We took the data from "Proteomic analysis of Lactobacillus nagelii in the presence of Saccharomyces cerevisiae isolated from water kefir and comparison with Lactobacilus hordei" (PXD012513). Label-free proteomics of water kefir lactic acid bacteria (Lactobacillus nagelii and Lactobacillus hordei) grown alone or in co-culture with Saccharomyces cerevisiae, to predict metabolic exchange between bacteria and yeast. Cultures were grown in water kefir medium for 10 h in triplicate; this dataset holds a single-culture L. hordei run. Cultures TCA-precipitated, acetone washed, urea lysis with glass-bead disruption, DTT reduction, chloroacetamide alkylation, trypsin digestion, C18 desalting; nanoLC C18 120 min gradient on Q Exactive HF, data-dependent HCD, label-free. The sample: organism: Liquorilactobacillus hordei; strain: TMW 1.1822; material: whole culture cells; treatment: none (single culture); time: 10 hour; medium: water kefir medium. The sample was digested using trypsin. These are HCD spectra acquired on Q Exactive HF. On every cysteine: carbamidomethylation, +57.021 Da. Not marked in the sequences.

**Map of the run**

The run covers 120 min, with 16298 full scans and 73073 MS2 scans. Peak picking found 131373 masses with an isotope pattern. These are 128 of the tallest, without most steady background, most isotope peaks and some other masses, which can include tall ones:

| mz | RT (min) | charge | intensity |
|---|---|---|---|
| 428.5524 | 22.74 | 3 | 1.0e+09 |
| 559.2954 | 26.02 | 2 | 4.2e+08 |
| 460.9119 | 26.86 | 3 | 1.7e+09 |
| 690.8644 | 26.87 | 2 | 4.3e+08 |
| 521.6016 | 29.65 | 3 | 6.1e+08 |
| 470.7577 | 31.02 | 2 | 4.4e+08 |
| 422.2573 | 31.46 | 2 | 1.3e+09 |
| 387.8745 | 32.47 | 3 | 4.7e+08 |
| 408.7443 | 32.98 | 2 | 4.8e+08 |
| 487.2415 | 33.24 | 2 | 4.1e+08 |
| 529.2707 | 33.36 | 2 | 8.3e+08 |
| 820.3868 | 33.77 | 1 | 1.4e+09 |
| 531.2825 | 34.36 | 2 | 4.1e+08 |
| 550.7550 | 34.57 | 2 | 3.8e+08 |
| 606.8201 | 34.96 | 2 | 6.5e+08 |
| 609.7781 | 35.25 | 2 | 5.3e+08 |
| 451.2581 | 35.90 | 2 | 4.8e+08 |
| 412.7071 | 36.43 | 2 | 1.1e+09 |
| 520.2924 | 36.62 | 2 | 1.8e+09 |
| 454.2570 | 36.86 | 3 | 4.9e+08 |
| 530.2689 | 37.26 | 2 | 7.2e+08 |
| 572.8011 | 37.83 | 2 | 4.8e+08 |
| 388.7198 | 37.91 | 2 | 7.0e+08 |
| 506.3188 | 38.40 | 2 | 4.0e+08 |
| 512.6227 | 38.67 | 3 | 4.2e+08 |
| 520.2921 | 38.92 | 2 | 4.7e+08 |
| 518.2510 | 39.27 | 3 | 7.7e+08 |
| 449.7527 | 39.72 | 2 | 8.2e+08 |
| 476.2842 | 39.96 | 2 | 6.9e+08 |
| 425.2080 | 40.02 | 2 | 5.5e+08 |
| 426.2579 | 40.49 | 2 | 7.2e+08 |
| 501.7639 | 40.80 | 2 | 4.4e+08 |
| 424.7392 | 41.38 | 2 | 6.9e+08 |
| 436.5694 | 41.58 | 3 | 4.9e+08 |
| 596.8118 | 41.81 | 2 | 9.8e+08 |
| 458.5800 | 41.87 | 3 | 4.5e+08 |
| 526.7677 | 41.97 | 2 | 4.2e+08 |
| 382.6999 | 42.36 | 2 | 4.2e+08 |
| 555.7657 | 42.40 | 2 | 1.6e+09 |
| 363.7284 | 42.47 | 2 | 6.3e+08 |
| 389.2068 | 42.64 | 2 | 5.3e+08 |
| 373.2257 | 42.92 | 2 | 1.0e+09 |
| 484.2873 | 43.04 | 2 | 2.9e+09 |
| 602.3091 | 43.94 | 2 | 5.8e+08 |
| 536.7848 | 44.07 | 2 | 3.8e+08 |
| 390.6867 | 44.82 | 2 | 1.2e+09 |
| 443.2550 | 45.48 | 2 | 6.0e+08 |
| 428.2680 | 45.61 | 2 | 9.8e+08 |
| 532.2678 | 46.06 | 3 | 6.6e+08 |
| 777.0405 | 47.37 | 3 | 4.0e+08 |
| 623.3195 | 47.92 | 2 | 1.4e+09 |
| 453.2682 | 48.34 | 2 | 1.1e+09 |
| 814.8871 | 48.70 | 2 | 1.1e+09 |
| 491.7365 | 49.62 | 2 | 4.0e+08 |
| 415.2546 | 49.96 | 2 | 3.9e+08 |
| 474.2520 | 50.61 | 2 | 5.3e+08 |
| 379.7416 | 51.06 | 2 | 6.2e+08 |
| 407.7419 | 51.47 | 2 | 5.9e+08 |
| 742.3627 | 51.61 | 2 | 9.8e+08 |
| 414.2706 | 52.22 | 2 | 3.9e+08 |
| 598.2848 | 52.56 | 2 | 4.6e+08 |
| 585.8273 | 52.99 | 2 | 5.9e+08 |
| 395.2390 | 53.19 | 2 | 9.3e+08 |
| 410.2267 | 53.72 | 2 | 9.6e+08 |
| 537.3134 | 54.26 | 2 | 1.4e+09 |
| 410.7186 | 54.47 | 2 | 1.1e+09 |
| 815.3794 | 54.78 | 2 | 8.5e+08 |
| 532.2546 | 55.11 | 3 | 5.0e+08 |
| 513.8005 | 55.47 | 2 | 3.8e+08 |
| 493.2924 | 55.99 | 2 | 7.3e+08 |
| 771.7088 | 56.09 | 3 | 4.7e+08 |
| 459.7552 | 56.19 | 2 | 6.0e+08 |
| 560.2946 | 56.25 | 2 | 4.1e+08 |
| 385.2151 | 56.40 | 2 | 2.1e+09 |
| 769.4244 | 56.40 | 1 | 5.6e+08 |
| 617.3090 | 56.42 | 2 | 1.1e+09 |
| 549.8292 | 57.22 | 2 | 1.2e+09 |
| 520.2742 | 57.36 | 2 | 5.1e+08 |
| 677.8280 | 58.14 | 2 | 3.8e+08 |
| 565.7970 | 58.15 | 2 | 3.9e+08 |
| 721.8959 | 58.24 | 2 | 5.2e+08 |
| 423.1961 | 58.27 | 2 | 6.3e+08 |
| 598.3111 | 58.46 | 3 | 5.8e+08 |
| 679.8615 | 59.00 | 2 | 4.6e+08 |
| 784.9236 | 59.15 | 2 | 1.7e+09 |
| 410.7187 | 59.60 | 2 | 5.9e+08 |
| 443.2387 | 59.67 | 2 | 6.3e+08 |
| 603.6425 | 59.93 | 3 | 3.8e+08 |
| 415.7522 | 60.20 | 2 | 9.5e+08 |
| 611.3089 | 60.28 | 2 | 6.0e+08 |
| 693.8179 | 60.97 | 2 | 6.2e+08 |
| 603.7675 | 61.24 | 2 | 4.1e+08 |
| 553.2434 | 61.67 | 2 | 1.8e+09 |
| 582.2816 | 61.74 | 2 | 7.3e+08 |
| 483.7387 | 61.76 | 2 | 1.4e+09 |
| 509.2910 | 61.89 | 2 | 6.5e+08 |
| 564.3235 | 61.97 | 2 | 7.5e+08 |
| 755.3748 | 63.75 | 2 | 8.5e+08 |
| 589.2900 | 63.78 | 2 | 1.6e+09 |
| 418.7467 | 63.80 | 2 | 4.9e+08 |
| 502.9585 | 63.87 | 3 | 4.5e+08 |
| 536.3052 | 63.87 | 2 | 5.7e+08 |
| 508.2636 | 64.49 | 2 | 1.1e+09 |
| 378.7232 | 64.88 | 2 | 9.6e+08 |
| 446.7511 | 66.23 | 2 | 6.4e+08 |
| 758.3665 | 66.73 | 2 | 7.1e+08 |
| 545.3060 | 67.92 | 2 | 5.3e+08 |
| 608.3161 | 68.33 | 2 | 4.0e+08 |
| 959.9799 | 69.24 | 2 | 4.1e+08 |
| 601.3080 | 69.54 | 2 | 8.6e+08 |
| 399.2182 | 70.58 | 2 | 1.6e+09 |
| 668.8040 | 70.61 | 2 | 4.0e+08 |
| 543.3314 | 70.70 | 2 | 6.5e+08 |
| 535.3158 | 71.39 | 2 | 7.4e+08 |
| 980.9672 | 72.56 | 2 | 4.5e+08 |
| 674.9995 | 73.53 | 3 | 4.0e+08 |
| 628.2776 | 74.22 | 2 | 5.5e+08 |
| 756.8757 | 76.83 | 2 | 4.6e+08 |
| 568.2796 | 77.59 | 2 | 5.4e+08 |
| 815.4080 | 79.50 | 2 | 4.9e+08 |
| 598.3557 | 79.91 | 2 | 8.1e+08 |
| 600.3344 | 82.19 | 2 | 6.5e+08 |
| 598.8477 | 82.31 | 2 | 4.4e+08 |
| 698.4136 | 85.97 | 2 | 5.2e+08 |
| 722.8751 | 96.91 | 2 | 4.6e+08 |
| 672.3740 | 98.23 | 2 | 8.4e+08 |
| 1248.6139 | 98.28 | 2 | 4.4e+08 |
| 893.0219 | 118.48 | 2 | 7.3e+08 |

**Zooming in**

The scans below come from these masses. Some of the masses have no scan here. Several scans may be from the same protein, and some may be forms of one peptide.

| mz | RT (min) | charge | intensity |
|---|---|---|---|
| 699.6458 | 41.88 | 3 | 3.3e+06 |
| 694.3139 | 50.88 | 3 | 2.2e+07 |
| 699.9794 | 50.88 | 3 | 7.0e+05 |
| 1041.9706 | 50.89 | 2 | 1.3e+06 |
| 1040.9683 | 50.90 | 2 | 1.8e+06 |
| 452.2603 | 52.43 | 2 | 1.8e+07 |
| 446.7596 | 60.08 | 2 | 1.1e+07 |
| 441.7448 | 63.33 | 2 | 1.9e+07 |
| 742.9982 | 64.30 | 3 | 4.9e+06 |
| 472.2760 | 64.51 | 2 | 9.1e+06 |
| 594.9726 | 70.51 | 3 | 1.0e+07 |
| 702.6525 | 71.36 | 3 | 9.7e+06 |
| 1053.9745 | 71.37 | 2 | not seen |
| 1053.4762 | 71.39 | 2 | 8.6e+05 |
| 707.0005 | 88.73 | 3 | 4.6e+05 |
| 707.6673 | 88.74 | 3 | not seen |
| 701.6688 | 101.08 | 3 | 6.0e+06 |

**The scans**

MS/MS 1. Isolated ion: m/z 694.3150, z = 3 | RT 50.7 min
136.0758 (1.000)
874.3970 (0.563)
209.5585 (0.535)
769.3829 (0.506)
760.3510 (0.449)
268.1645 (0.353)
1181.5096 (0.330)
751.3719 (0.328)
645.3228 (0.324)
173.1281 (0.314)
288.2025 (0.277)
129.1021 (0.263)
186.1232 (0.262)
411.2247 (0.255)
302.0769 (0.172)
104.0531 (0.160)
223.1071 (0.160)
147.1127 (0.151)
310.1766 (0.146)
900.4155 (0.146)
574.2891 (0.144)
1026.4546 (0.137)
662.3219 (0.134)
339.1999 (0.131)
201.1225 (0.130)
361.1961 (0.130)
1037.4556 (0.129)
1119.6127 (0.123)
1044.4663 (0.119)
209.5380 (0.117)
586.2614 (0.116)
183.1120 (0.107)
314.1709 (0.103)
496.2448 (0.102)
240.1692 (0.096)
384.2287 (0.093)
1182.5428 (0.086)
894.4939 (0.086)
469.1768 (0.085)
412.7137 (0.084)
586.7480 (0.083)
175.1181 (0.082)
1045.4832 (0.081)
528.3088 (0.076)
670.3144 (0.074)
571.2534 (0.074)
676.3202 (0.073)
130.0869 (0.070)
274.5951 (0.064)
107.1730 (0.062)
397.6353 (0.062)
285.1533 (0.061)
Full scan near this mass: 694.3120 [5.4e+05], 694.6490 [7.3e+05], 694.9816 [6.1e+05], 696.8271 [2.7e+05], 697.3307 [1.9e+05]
Assigned peaks: y(1)+ +K (147.1127) | y(2)+ +Y (310.1766) | y(3)+ +T (411.2247) | y(4)+ +Y (574.2891) | y(5)+ +A (645.3228) | y(6)+ +D (760.3510) | y(7)+ +N (874.3970) | y(8)+ +Y (1037.4556) | y(10)+ +GS (1181.5096) | b(2)+ +VT (201.1225) | b(5)+ +ASH (496.2448) | b(8)+ +TTA (769.3829) | b(9)+ +M (900.4155) | b(11)+ +GS (1044.4663) | y(1)-H2O+ (129.1021) | y(1)-NH3+ (130.0869) | b(2)-H2O+ (183.1120) | b(8)-H2O+ (751.3719) | b(11)-H2O+ (1026.4546) | a(2)+ (173.1281) | Imm-M (104.0531) | Imm-Y (136.0758)
Proposed peptide: VTASHTTAMGSYNDAYTYK (99%)
Source protein: Cytosine deaminase (BSQ49_04505, A0A3Q8CK31, Liquorilactobacillus hordei)

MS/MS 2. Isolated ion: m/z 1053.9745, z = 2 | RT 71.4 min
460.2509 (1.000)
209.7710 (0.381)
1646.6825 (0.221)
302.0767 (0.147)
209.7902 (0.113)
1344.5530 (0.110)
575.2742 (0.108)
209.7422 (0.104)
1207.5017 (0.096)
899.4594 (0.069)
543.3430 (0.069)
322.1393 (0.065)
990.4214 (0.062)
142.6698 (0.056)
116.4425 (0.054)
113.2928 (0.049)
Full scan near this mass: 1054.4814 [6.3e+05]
Assigned peaks: y(4)+ (460.2509) | y(5)+ +D (575.2742) | y(10)+ (1207.5017) | y(11)+ +H (1344.5530) | b(3)+ +YGT (322.1393) | b(8)+ (899.4594) | b(14)+ (1646.6825)
Proposed peptide: YGTLIDVHCDEIDDPSTR with an M+1 precursor (90%)
Source protein: Cytosine deaminase (BSQ49_04505, A0A3Q8CK31, Liquorilactobacillus hordei)

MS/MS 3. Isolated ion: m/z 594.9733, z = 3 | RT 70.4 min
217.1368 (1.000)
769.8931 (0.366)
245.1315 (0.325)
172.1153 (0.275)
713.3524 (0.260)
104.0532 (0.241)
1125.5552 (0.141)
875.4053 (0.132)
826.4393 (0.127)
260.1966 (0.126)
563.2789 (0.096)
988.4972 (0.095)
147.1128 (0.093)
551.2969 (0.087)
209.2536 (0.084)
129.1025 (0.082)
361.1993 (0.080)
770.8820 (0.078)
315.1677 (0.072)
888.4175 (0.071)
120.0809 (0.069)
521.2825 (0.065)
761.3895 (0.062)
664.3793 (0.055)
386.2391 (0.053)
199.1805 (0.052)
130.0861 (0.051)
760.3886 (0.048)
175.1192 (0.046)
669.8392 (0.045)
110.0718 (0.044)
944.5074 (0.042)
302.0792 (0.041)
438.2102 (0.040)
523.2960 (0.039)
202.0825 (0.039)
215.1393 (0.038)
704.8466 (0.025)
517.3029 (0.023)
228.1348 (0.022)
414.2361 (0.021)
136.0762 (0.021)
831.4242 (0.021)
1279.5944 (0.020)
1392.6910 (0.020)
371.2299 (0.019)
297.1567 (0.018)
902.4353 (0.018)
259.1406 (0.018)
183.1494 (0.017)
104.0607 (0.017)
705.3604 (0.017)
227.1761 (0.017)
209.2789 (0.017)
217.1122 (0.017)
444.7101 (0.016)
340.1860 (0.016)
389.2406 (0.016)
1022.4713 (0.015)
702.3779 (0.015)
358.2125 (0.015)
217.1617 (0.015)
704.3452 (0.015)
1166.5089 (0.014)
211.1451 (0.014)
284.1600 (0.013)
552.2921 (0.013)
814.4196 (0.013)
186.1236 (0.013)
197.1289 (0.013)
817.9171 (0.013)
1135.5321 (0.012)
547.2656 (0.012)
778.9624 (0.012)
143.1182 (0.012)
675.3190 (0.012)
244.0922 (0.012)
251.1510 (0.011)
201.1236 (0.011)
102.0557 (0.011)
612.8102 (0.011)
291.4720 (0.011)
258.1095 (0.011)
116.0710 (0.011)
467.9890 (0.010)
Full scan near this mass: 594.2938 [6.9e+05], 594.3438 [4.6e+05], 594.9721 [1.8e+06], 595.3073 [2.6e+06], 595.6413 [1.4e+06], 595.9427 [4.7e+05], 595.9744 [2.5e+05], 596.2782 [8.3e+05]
Assigned peaks: y(1)+ +K (147.1128) | y(2)+ +L (260.1966) | y(3)+ +E (389.2406) | y(4)+ +Q (517.3029) | y(6)+ +NE (760.3886) | y(7)+ +D (875.4053) | y(7)++ (438.2102) | y(8)+ +I (988.4972) | y(9)+ +H (1125.5552) | y(9)++ (563.2789) | y(10)++ +V (612.8102) | y(11)++ +N (669.8392) | y(12)++ +S (713.3524) | y(13)++ +I (769.8931) | y(14)++ +L (826.4393) | y(14)+++ (551.2969) | b(2)+ +ML (245.1315) | b(3)+ +I (358.2125) | y(1)-H2O+ (129.1025) | y(1)-NH3+ (130.0861) | y(3)-H2O+ (371.2299) | y(12)-H2O++ (704.3452) | y(12)-NH3++ (704.8466) | y(13)-NH3++ (761.3895) | y(14)-NH3++ (817.9171) | a(2)+ (217.1368) | int. LI-CO (199.1805) | int. IS (201.1236) | int. SN (202.0825) | int. LI (227.1761) | int. NE (244.0922) | int. HI (251.1510) | int. EQ (258.1095) | int. ISN-H2O (297.1567) | int. ISN (315.1677) | int. ISNV (414.2361) | Imm-E (102.0557) | Imm-M (104.0532) | Imm-H (110.0718)
Proposed peptide: MLISNVHIDNEQELK (99%)
Source protein: Cytosine deaminase (BSQ49_04505, A0A3Q8CK31, Liquorilactobacillus hordei)

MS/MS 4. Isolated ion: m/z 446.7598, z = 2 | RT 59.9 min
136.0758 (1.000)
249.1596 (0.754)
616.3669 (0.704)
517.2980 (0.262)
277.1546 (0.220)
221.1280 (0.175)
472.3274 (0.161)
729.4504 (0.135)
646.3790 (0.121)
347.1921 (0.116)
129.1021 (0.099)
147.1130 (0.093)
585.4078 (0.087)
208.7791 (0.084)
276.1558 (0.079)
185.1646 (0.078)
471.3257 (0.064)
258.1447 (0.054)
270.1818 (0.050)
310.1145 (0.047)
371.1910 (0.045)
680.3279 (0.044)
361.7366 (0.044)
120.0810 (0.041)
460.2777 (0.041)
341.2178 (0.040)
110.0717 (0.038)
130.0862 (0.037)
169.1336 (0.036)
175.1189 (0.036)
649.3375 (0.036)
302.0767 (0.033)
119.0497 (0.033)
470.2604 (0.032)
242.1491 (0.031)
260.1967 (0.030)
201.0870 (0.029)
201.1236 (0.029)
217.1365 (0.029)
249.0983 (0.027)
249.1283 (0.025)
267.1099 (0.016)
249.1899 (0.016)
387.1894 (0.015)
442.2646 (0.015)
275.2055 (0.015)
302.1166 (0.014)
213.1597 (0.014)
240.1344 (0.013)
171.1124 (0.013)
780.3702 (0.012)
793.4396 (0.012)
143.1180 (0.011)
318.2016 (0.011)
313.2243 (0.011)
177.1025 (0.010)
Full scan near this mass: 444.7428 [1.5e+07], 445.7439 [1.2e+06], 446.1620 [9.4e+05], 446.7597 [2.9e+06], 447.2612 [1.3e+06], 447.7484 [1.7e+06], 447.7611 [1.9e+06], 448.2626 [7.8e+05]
Assigned peaks: y(1)+ +K (147.1130) | y(2)+ +E (276.1558) | y(3)+ +A (347.1921) | y(4)+ +L (460.2777) | y(5)+ +G (517.2980) | y(6)+ +V (616.3669) | y(7)+ +L (729.4504) | b(2)+ +YL (277.1546) | y(1)-H2O+ (129.1021) | y(1)-NH3+ (130.0862) | y(2)-H2O+ (258.1447) | y(4)-H2O+ (442.2646) | a(2)+ (249.1596) | int. GL-CO (143.1180) | int. GL (171.1124) | int. LV-CO (185.1646) | int. AE (201.0870) | int. LV (213.1597) | int. GLA (242.1491) | int. LVG (270.1818) | int. VGLA (341.2178) | int. GLAE (371.1910) | Imm-Y (136.0758)
Proposed peptide: YLVGLAEK (99%)
Source protein: Cytosine deaminase (BSQ49_04505, A0A3Q8CK31, Liquorilactobacillus hordei)

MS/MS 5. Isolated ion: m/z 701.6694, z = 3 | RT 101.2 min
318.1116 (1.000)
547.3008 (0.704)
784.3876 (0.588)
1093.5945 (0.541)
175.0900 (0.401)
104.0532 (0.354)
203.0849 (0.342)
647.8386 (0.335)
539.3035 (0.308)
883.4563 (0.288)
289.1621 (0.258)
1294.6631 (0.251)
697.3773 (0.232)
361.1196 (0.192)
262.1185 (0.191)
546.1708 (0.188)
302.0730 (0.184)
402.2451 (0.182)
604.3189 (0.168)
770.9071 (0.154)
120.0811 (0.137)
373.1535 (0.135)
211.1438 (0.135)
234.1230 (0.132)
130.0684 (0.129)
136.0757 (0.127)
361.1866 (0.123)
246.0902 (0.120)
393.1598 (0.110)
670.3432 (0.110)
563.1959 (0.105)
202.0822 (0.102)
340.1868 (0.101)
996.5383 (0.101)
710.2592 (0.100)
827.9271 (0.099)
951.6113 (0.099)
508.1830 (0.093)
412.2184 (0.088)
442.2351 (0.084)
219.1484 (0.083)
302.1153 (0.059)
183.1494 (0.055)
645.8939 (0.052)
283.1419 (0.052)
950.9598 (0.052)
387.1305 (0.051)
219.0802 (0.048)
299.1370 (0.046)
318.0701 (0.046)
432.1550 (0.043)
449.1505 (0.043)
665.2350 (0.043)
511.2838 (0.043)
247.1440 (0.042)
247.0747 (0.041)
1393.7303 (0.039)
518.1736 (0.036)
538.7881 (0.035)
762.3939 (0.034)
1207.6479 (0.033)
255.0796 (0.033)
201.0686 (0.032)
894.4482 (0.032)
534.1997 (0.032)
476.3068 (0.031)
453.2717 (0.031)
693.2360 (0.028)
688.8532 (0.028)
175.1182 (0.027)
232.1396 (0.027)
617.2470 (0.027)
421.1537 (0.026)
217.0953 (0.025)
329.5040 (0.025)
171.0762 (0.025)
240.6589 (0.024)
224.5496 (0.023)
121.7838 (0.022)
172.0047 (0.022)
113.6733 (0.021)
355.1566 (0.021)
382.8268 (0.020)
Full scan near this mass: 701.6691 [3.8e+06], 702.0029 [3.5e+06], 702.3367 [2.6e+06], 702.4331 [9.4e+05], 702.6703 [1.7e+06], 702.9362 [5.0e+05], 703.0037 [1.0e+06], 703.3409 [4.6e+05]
Assigned peaks: y(1)+ +R (175.1182) | y(2)+ +G (232.1396) | y(3)+ +G (289.1621) | y(4)+ +L (402.2451) | y(5)+ +H (539.3035) | y(6)+ +M (670.3432) | y(7)+ +N (784.3876) | y(8)+ +V (883.4563) | y(8)++ (442.2351) | y(9)+ +L (996.5383) | y(10)+ +P (1093.5945) | y(10)++ (547.3008) | y(11)+ +N (1207.6479) | y(11)++ (604.3189) | y(12)+ +S (1294.6631) | y(12)++ (647.8386) | y(13)+ +V (1393.7303) | y(13)++ (697.3773) | y(14)++ +F (770.9071) | y(15)++ +N (827.9271) | y(17)++ +DM (950.9598) | b(2)+ +MA (203.0849) | b(3)+ +D (318.1116) | b(4)+ +M (449.1505) | b(5)+ +N (563.1959) | b(6)+ +F (710.2592) | y(10)-NH3++ (538.7881) | y(13)-NH3++ (688.8532) | y(14)-NH3++ (762.3939) | b(5)-NH3+ (546.1708) | b(6)-NH3+ (693.2360) | a(2)+ (175.0900) | a(4)+ (421.1537) | int. PL-CO (183.1494) | int. SN (202.0822) | int. PL (211.1438) | int. DM-CO (219.0802) | int. FV-CO (219.1484) | int. NF-CO (234.1230) | int. MN (246.0902) | int. DM (247.0747) | int. FV (247.1440) | int. NF (262.1185) | int. SNP (299.1370) | int. DMN (361.1196) | int. NFV (361.1866) | int. MNF (393.1598) | int. SNPL (412.2184) | int. ADMN (432.1550) | int. DMNF (508.1830) | Imm-M (104.0532) | Imm-F (120.0811)
Proposed peptide: MADMNFVSNPLVNMHLGGR (99%)
Source protein: Cytosine deaminase (BSQ49_04505, A0A3Q8CK31, Liquorilactobacillus hordei)

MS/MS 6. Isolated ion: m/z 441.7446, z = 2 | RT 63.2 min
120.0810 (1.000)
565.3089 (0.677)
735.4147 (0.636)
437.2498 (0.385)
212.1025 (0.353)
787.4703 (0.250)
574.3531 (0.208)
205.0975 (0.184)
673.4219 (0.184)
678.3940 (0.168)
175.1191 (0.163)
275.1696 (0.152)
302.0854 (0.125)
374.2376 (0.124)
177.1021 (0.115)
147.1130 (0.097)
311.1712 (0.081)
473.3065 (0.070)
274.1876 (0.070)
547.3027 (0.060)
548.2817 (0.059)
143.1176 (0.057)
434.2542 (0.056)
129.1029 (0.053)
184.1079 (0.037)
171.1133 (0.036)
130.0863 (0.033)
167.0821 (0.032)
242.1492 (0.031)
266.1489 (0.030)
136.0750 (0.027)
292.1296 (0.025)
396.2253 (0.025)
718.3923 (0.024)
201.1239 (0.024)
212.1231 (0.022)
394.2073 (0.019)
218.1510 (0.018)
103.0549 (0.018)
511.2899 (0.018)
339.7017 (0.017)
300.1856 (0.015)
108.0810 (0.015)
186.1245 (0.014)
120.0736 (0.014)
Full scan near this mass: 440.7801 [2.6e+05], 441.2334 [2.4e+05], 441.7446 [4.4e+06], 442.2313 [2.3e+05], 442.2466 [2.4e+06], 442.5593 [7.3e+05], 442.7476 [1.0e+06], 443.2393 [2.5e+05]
Assigned peaks: y(1)+ +R (175.1191) | y(2)+ +V (274.1876) | y(3)+ +Y (437.2498) | y(4)+ +Q (565.3089) | y(5)+ +I (678.3940) | y(5)++ (339.7017) | y(6)+ +G (735.4147) | b(2)+ +FG (205.0975) | y(4)-H2O+ (547.3027) | y(4)-NH3+ (548.2817) | y(6)-NH3+ (718.3923) | a(2)+ (177.1021) | int. GI-CO (143.1176) | int. GI (171.1133) | int. IQ (242.1492) | int. QY (292.1296) | Imm-F (120.0810) | Imm-Y (136.0750)
Proposed peptide: FGIQYVR (99%)
Source protein: Cytosine deaminase (BSQ49_04505, A0A3Q8CK31, Liquorilactobacillus hordei)

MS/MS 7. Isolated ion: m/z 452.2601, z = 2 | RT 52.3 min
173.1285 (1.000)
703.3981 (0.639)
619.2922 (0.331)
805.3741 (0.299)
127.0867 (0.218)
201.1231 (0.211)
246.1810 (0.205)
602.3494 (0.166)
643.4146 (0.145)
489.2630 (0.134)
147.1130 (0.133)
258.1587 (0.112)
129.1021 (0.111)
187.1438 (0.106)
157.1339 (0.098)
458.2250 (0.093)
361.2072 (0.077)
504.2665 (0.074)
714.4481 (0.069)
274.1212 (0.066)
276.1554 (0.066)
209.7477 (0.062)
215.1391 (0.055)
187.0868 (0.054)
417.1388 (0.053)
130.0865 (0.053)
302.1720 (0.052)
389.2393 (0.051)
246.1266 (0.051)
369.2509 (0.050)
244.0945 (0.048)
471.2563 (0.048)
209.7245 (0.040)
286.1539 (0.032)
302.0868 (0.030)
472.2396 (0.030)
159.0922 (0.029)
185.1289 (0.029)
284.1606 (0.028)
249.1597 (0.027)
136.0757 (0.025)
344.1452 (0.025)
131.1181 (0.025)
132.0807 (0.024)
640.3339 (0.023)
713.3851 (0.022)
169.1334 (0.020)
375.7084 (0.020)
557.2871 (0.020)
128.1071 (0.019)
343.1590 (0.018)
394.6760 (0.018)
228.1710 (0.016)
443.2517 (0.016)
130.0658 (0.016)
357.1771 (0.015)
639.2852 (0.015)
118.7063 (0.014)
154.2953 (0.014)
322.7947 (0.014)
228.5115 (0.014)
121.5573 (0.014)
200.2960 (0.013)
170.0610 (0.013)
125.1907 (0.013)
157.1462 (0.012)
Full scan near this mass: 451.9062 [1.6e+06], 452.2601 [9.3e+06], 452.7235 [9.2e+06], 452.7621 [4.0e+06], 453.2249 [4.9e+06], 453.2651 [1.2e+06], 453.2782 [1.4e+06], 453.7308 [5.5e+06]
Assigned peaks: y(1)+ +K (147.1130) | y(2)+ +V (246.1810) | y(3)+ +D (361.2072) | y(4)+ +Q (489.2630) | y(5)+ +I (602.3494) | y(6)+ +T (703.3981) | b(2)+ +SL (201.1231) | b(3)+ +T (302.1720) | y(1)-H2O+ (129.1021) | y(1)-NH3+ (130.0865) | y(2)-H2O+ (228.1710) | y(4)-H2O+ (471.2563) | y(4)-NH3+ (472.2396) | b(3)-H2O+ (284.1606) | b(6)-H2O+ (640.3339) | a(2)+ (173.1285) | parent-H2O++ (443.2517) | int. LT-CO (187.1438) | int. LT (215.1391) | int. QD (244.0945) | int. QDV (343.1590) | int. IQD (357.1771) | int. TIQD (458.2250)
Proposed peptide: SLTIQDVK (99%)
Source protein: Cytosine deaminase (BSQ49_04505, A0A3Q8CK31, Liquorilactobacillus hordei)
Another precursor seems to contribute: VWDDIEK (2+, m/z 452.72): y(2)+ (276.1554) | b(2)+ (286.1539) | y(3)+ (389.2393) | y(4)+ (504.2665) | y(5)+ (619.2922) | y(6)+ (805.3741)

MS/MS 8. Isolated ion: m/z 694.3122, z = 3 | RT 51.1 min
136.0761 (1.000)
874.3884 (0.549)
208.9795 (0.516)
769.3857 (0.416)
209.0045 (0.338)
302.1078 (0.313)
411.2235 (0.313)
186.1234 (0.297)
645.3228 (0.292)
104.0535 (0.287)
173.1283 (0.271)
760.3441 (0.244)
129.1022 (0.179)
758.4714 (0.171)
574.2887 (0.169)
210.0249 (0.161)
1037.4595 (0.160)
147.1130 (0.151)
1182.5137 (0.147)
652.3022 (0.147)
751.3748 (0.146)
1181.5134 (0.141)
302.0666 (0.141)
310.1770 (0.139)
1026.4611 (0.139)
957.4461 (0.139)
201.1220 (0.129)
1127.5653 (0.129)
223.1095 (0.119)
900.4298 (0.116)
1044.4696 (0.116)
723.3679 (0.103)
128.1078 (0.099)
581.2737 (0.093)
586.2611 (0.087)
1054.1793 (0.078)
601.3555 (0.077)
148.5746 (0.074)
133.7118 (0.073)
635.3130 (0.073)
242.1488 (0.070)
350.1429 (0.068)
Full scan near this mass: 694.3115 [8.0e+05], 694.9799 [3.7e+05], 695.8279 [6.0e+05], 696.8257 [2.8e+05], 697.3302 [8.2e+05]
Same precursor as scan 1 and at about the same time. The peaks in common include that scan's y(2)+, y(3)+, y(4)+, y(5)+, y(6)+, y(7)+, y(8)+ and y(10)+.
Assigned peaks: y(1)+ +K (147.1130) | y(2)+ +Y (310.1770) | y(3)+ +T (411.2235) | y(4)+ +Y (574.2887) | y(5)+ +A (645.3228) | y(6)+ +D (760.3441) | y(7)+ +N (874.3884) | y(8)+ +Y (1037.4595) | y(10)+ +GS (1181.5134) | b(2)+ +VT (201.1220) | b(8)+ (769.3857) | b(9)+ +M (900.4298) | b(10)+ +G (957.4461) | b(11)+ +S (1044.4696) | y(1)-H2O+ (129.1022) | b(8)-H2O+ (751.3748) | b(11)-H2O+ (1026.4611) | a(2)+ (173.1283) | Imm-M (104.0535) | Imm-Y (136.0761) | y(10)+ isotope (1182.5137)
Proposed peptide: VTASHTTAMGSYNDAYTYK (99%)
Source protein: Cytosine deaminase (BSQ49_04505, A0A3Q8CK31, Liquorilactobacillus hordei)

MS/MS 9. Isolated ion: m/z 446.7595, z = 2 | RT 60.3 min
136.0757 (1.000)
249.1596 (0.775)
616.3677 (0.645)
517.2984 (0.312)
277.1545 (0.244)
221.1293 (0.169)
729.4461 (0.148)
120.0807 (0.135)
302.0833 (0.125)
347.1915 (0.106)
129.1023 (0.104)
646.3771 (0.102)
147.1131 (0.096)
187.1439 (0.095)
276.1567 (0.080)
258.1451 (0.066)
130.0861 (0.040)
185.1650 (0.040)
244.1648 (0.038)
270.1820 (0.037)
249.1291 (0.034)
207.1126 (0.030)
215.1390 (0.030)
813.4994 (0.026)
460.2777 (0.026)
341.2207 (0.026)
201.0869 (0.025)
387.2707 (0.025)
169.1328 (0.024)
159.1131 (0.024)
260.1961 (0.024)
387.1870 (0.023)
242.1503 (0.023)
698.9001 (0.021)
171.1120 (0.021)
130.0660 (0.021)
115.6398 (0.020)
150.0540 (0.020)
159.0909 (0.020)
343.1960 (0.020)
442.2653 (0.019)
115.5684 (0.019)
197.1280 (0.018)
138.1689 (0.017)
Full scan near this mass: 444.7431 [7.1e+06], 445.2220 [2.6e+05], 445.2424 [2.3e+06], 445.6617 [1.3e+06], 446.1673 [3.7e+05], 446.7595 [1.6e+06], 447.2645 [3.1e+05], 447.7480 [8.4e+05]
The same precursor as scan 4 and at about the same time. The peaks in common include scan 4's b(2)+, y(1)+, y(2)+, y(3)+, y(4)+, y(5)+, y(6)+ and y(7)+.
Assigned peaks: y(1)+ +K (147.1131) | y(2)+ +E (276.1567) | y(3)+ +A (347.1915) | y(4)+ +L (460.2777) | y(5)+ +G (517.2984) | y(6)+ +V (616.3677) | y(7)+ +L (729.4461) | b(2)+ +YL (277.1545) | y(1)-H2O+ (129.1023) | y(1)-NH3+ (130.0861) | y(2)-H2O+ (258.1451) | y(4)-H2O+ (442.2653) | a(2)+ (249.1596) | int. GL (171.1120) | int. AE (201.0869) | int. GLA (242.1503) | int. LVG (270.1820) | int. VGLA (341.2207) | Imm-Y (136.0757)
Proposed peptide: YLVGLAEK (99%)
Source protein: Cytosine deaminase (BSQ49_04505, A0A3Q8CK31, Liquorilactobacillus hordei)

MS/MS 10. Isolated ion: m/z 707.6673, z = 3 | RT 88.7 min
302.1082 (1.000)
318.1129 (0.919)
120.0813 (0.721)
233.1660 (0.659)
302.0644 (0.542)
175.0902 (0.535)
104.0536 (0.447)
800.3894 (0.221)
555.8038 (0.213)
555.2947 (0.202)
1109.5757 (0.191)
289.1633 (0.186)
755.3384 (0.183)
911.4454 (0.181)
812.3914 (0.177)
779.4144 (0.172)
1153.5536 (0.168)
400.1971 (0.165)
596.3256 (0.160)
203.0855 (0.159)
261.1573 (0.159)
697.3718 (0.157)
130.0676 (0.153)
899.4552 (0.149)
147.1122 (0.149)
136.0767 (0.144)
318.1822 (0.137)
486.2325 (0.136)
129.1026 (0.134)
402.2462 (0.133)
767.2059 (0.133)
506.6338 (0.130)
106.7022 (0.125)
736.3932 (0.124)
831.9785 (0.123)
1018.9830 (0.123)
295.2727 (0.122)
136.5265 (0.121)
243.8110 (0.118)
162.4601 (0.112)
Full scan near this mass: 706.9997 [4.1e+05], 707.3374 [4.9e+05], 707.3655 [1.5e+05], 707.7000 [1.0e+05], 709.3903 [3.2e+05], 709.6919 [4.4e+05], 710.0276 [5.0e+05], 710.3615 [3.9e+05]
Assigned peaks: y(3)+ +GGR (289.1633) | y(4)+ +L (402.2462) | y(7)+ +NM[Oxidation]H (800.3894) | y(8)+ +V (899.4552) | y(10)++ +PL (555.2947) | b(2)+ +MA (203.0855) | b(3)+ +D (318.1129) | a(2)+ (175.0902) | Imm-M (104.0536) | Imm-F (120.0813)
Proposed peptide: MADMNFVSNPLVNM[Oxidation]HLGGR with an M+2 precursor (80%); alternatively MADMN[Deamidated]FVSNPLVNM[Oxidation]HLGGR with an M+1 precursor (5%); alternatively none of these (15%)
The 1 Da shift has two readings: isotope or deamidation.
Source protein: Cytosine deaminase (BSQ49_04505, A0A3Q8CK31, Liquorilactobacillus hordei)

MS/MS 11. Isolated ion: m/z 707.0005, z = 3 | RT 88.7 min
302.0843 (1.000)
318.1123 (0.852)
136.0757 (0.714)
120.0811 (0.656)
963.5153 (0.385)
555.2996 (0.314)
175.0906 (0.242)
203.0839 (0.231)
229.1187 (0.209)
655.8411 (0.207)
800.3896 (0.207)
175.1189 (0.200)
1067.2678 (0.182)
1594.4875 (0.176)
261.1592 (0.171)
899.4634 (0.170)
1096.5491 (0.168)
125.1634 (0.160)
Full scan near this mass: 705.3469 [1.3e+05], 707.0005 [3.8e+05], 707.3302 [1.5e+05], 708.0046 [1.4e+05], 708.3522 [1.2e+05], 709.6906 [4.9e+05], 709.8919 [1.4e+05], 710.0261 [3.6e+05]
Against scan 5, this peptide measures about 15.99 Da heavier. The peaks in common include scan 5's b(2)+, b(3)+ and y(1)+. Moved by the same mass, divided by the ion's charge: that scan's y(7)+ to 800.3896, y(8)+ to 899.4634, y(10)++ to 555.2996, y(12)++ to 655.8411.
Assigned peaks: y(1)+ +R (175.1189) | y(7)+ (800.3896) | y(8)+ +V (899.4634) | y(10)++ +PL (555.2996) | y(12)++ +SN (655.8411) | b(2)+ +MA (203.0839) | b(3)+ +D (318.1123) | a(2)+ (175.0906) | Imm-F (120.0811)
Proposed peptide: MADMNFVSNPLVNM[Oxidation]HLGGR (90%)
Source protein: Cytosine deaminase (BSQ49_04505, A0A3Q8CK31, Liquorilactobacillus hordei)

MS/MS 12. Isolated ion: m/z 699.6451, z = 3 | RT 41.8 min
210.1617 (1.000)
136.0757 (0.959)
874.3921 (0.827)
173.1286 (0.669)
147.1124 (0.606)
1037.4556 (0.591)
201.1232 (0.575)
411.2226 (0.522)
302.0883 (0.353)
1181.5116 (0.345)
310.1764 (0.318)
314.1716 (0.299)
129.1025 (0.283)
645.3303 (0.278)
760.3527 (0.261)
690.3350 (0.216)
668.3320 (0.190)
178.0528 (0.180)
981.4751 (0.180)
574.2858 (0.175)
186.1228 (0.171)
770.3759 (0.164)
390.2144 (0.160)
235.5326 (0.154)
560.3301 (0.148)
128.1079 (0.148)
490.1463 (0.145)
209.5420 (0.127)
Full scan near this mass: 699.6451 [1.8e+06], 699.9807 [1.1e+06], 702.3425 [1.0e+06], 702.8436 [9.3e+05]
Relative to scan 1, this peptide measures about 15.99 Da heavier. Shared peaks include scan 1's y(2)+, y(3)+, y(4)+, y(5)+, y(6)+, y(7)+, y(8)+ and y(10)+.
Assigned peaks: y(1)+ +K (147.1124) | y(2)+ +Y (310.1764) | y(3)+ +T (411.2226) | y(4)+ +Y (574.2858) | y(5)+ +A (645.3303) | y(6)+ +D (760.3527) | y(7)+ +N (874.3921) | y(8)+ +Y (1037.4556) | y(10)+ +GS (1181.5116) | b(2)+ +VT (201.1232) | y(1)-H2O+ (129.1025) | a(2)+ (173.1286) | Imm-Y (136.0757)
Proposed peptide: VTASHTTAM[Oxidation]GSYNDAYTYK (99%)
Source protein: Cytosine deaminase (BSQ49_04505, A0A3Q8CK31, Liquorilactobacillus hordei)

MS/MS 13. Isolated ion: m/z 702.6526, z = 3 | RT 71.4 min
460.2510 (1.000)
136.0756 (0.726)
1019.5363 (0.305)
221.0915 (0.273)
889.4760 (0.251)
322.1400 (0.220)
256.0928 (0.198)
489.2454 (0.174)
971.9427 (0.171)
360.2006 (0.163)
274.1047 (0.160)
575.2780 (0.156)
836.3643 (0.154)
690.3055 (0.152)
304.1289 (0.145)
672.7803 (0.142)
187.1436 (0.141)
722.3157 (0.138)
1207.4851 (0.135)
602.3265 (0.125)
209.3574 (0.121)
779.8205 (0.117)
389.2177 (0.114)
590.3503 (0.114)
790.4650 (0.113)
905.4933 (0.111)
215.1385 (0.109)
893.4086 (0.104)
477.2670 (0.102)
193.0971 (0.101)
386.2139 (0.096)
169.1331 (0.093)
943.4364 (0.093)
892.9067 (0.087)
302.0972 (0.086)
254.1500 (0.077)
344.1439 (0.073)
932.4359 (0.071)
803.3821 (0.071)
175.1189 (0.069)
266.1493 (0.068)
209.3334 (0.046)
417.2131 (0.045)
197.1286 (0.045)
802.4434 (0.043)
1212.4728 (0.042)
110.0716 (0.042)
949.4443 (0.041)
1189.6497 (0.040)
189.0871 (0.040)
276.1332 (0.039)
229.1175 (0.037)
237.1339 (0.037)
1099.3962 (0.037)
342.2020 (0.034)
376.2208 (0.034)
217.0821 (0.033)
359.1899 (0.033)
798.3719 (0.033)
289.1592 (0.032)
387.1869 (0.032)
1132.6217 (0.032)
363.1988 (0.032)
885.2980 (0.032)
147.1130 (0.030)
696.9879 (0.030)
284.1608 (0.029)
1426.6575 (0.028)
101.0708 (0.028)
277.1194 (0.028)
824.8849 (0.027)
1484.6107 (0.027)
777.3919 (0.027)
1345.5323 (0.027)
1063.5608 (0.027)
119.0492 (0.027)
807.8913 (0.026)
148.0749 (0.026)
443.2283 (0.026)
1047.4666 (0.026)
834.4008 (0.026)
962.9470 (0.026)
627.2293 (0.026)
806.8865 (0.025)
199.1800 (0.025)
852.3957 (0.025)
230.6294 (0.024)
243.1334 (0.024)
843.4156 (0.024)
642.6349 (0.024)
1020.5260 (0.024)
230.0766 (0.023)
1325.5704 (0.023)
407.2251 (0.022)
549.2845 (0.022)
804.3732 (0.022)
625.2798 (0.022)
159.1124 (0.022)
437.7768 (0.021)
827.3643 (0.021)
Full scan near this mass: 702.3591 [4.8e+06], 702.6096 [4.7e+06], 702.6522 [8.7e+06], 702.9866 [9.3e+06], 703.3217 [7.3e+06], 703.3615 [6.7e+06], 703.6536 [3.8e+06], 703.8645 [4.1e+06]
Assigned peaks: y(1)+ +R (175.1189) | y(3)+ +ST (363.1988) | y(4)+ +P (460.2510) | y(4)++ (230.6294) | y(5)+ +D (575.2780) | y(6)+ +D (690.3055) | y(7)+ +I (803.3821) | y(8)+ +E (932.4359) | y(9)+ +D (1047.4666) | y(10)+ +C (1207.4851) | y(11)++ +H (672.7803) | y(12)++ +V (722.3157) | y(13)++ +D (779.8205) | y(14)++ +I (836.3643) | y(15)++ +L (892.9067) | y(16)++ +T (943.4364) | y(17)++ +G (971.9427) | b(2)+ +YG (221.0915) | b(3)+ +T (322.1400) | y(4)-NH3+ (443.2283) | y(14)-H2O++ (827.3643) | y(17)-H2O++ (962.9470) | b(3)-H2O+ (304.1289) | b(4)-H2O+ (417.2131) | a(2)+ (193.0971) | parent-NH3+++ (696.9879) | int. TL-CO (187.1436) | int. ST (189.0871) | int. TL-H2O (197.1286) | int. TL (215.1385) | int. ID (229.1175) | int. VH (237.1339) | int. EI (243.1334) | int. LID (342.2020) | int. IDD (344.1439) | Imm-H (110.0716) | Imm-Y (136.0756) | y(15)++ isotope (893.4086)
Proposed peptide: YGTLIDVHCDEIDDPSTR (99%)
Source protein: Cytosine deaminase (BSQ49_04505, A0A3Q8CK31, Liquorilactobacillus hordei)
Another precursor seems to contribute: DTGLNDSILTGTAK (2+, m/z 703.36): y(1)+ (147.1130) | b(2)+ (217.0821) | b(3)+ (274.1047) | y(4)+ (376.2208) | b(4)+ (387.1869) | y(5)+ (477.2670) | y(6)+ (590.3503) | y(8)+ (790.4650) | y(9)+ (905.4933) | y(10)+ (1019.5363) | y(11)+ (1132.6217) | y(12)+ (1189.6497)

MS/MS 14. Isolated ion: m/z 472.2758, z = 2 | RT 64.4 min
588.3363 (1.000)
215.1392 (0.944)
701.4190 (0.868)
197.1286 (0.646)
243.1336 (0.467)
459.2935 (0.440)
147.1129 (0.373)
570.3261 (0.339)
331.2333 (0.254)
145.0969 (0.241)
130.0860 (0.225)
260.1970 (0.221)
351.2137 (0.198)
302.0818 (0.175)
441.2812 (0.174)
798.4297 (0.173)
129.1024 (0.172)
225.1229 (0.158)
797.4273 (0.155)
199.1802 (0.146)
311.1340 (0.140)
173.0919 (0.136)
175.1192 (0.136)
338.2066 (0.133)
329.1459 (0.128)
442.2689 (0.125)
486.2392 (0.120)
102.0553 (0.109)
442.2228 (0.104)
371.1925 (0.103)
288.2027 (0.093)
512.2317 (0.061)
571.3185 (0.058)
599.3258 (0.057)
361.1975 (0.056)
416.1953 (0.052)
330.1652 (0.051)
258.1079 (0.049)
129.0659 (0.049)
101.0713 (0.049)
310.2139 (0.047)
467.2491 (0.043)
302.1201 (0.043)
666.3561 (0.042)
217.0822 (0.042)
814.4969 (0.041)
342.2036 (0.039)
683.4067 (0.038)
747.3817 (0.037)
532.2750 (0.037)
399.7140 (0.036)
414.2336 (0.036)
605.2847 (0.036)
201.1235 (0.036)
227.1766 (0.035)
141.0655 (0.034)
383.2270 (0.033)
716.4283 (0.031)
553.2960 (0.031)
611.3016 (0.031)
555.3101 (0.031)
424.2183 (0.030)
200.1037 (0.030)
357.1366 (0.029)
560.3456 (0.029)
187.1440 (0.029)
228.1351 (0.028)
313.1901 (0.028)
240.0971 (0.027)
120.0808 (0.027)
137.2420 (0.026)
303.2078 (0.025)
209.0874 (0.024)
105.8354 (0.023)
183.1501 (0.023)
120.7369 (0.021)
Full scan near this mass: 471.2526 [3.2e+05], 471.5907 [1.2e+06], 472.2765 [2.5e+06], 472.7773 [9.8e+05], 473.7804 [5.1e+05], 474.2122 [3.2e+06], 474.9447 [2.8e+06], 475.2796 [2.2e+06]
Assigned peaks: y(1)+ +K (147.1129) | y(2)+ +L (260.1970) | y(3)+ +A (331.2333) | y(4)+ +Q (459.2935) | y(5)+ +E (588.3363) | y(6)+ +L (701.4190) | y(6)++ (351.2137) | y(7)+ +L (814.4969) | b(2)+ +EL (243.1336) | y(1)-H2O+ (129.1024) | y(1)-NH3+ (130.0860) | y(4)-H2O+ (441.2812) | y(4)-NH3+ (442.2689) | y(5)-H2O+ (570.3261) | y(6)-H2O+ (683.4067) | y(6)-H2O++ (342.2036) | b(2)-H2O+ (225.1229) | b(3)-H2O+ (338.2066) | b(4)-H2O+ (467.2491) | a(1)+ (102.0553) | a(2)+ (215.1392) | int. LL-CO (199.1802) | int. QA (200.1037) | int. LL (227.1766) | int. EQ-H2O (240.0971) | int. EQ (258.1079) | int. EQA-H2O (311.1340) | int. EQA (329.1459) | int. LEQ (371.1925) | Imm-Q (101.0713)
Proposed peptide: ELLEQALK (99%)
Source protein: Cytosine deaminase (BSQ49_04505, A0A3Q8CK31, Liquorilactobacillus hordei)

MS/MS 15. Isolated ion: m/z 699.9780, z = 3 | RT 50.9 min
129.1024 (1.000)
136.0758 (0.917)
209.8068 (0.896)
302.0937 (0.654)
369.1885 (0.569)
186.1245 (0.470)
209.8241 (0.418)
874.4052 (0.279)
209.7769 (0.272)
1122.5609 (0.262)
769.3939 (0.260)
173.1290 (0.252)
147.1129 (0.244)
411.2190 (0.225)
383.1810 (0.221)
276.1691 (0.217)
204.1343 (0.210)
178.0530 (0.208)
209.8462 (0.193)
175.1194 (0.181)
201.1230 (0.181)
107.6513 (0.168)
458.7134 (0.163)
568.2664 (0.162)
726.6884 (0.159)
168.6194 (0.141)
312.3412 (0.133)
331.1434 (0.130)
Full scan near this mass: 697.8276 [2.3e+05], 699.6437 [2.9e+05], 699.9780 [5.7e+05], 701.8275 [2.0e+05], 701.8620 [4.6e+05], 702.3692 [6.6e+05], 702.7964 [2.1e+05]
Assigned peaks: y(1)+ +K (147.1129) | y(3)+ +TY (411.2190) | y(7)+ (874.4052) | b(2)+ +VT (201.1230) | b(8)+ (769.3939) | b(9)++ +M[Oxidation] (458.7134) | y(1)-H2O+ (129.1024) | a(2)+ (173.1290) | Imm-Y (136.0758)
Proposed peptide: VTASHTTAM[Oxidation]GSYNDAYTYK with an M+1 precursor (85%); alternatively none of these (15%)
Source protein: Cytosine deaminase (BSQ49_04505, A0A3Q8CK31, Liquorilactobacillus hordei)

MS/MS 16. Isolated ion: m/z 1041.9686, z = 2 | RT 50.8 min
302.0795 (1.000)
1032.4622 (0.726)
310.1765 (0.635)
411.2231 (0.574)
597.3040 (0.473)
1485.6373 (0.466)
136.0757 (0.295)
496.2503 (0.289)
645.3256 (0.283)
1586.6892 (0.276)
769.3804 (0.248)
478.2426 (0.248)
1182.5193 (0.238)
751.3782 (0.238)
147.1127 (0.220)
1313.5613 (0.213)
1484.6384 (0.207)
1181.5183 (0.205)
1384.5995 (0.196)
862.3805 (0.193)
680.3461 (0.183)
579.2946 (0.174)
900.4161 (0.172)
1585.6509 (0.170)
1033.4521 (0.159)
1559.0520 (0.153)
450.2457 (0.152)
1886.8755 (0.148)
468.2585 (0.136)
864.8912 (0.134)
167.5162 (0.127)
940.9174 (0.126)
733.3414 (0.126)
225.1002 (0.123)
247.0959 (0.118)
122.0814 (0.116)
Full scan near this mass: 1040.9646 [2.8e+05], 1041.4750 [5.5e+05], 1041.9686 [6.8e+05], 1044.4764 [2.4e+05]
Assigned peaks: y(1)+ +K (147.1127) | y(2)+ +Y (310.1765) | y(3)+ +T (411.2231) | y(5)+ +AY (645.3256) | y(10)+ (1181.5183) | y(13)+ +TAM (1484.6384) | y(17)++ (940.9174) | b(5)+ (496.2503) | b(6)+ +T (597.3040) | b(8)+ +TA (769.3804) | b(9)+ +M (900.4161) | b(5)-H2O+ (478.2426) | b(6)-H2O+ (579.2946) | b(7)-H2O+ (680.3461) | b(8)-H2O+ (751.3782) | a(5)+ (468.2585) | parent-NH3++ (1032.4622) | int. SH (225.1002) | Imm-Y (136.0757) | y(10)+ isotope (1182.5193) | y(13)+ isotope (1485.6373)
Proposed peptide: VTASHTTAMGSYNDAYTYK with an M+2 precursor (99%)
Source protein: Cytosine deaminase (BSQ49_04505, A0A3Q8CK31, Liquorilactobacillus hordei)

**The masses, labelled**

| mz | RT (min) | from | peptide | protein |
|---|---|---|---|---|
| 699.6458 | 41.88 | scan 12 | VTASHTTAM[Oxidation]GSYNDAYTYK | Cytosine deaminase (A0A3Q8CK31) |
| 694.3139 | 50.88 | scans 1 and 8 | VTASHTTAMGSYNDAYTYK | Cytosine deaminase (A0A3Q8CK31) |
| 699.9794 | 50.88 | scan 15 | VTASHTTAM[Oxidation]GSYNDAYTYK with an M+1 precursor | Cytosine deaminase (A0A3Q8CK31) |
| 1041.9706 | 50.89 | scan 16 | VTASHTTAMGSYNDAYTYK with an M+2 precursor | Cytosine deaminase (A0A3Q8CK31) |
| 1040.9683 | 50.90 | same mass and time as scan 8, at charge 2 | VTASHTTAMGSYNDAYTYK | Cytosine deaminase (A0A3Q8CK31) |
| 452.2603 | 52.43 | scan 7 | SLTIQDVK | Cytosine deaminase (A0A3Q8CK31) |
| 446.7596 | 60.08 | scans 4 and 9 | YLVGLAEK | Cytosine deaminase (A0A3Q8CK31) |
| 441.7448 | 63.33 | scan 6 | FGIQYVR | Cytosine deaminase (A0A3Q8CK31) |
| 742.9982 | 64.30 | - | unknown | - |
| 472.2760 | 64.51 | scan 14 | ELLEQALK | Cytosine deaminase (A0A3Q8CK31) |
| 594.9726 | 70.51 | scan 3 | MLISNVHIDNEQELK | Cytosine deaminase (A0A3Q8CK31) |
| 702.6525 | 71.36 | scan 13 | YGTLIDVHCDEIDDPSTR | Cytosine deaminase (A0A3Q8CK31) |
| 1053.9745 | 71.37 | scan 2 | YGTLIDVHCDEIDDPSTR with an M+1 precursor | Cytosine deaminase (A0A3Q8CK31) |
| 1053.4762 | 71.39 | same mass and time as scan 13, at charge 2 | YGTLIDVHCDEIDDPSTR | Cytosine deaminase (A0A3Q8CK31) |
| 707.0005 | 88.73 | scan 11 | MADMNFVSNPLVNM[Oxidation]HLGGR | Cytosine deaminase (A0A3Q8CK31) |
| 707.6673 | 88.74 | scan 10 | MADMNFVSNPLVNM[Oxidation]HLGGR with an M+2 precursor (uncertain) | Cytosine deaminase (A0A3Q8CK31) |
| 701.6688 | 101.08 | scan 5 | MADMNFVSNPLVNMHLGGR | Cytosine deaminase (A0A3Q8CK31) |

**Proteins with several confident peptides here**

- Scans 1, 2, 3, 4, 5, 6, 7, 8, 9, 10, 11, 12, 13, 14, 15 and 16: 8 peptides of Cytosine deaminase (BSQ49_04505, A0A3Q8CK31, Liquorilactobacillus hordei). These scans cover residues 1-15, 88-95, 108-114, 161-168, 193-218, 236-254 and 261-279 of its 412 residues.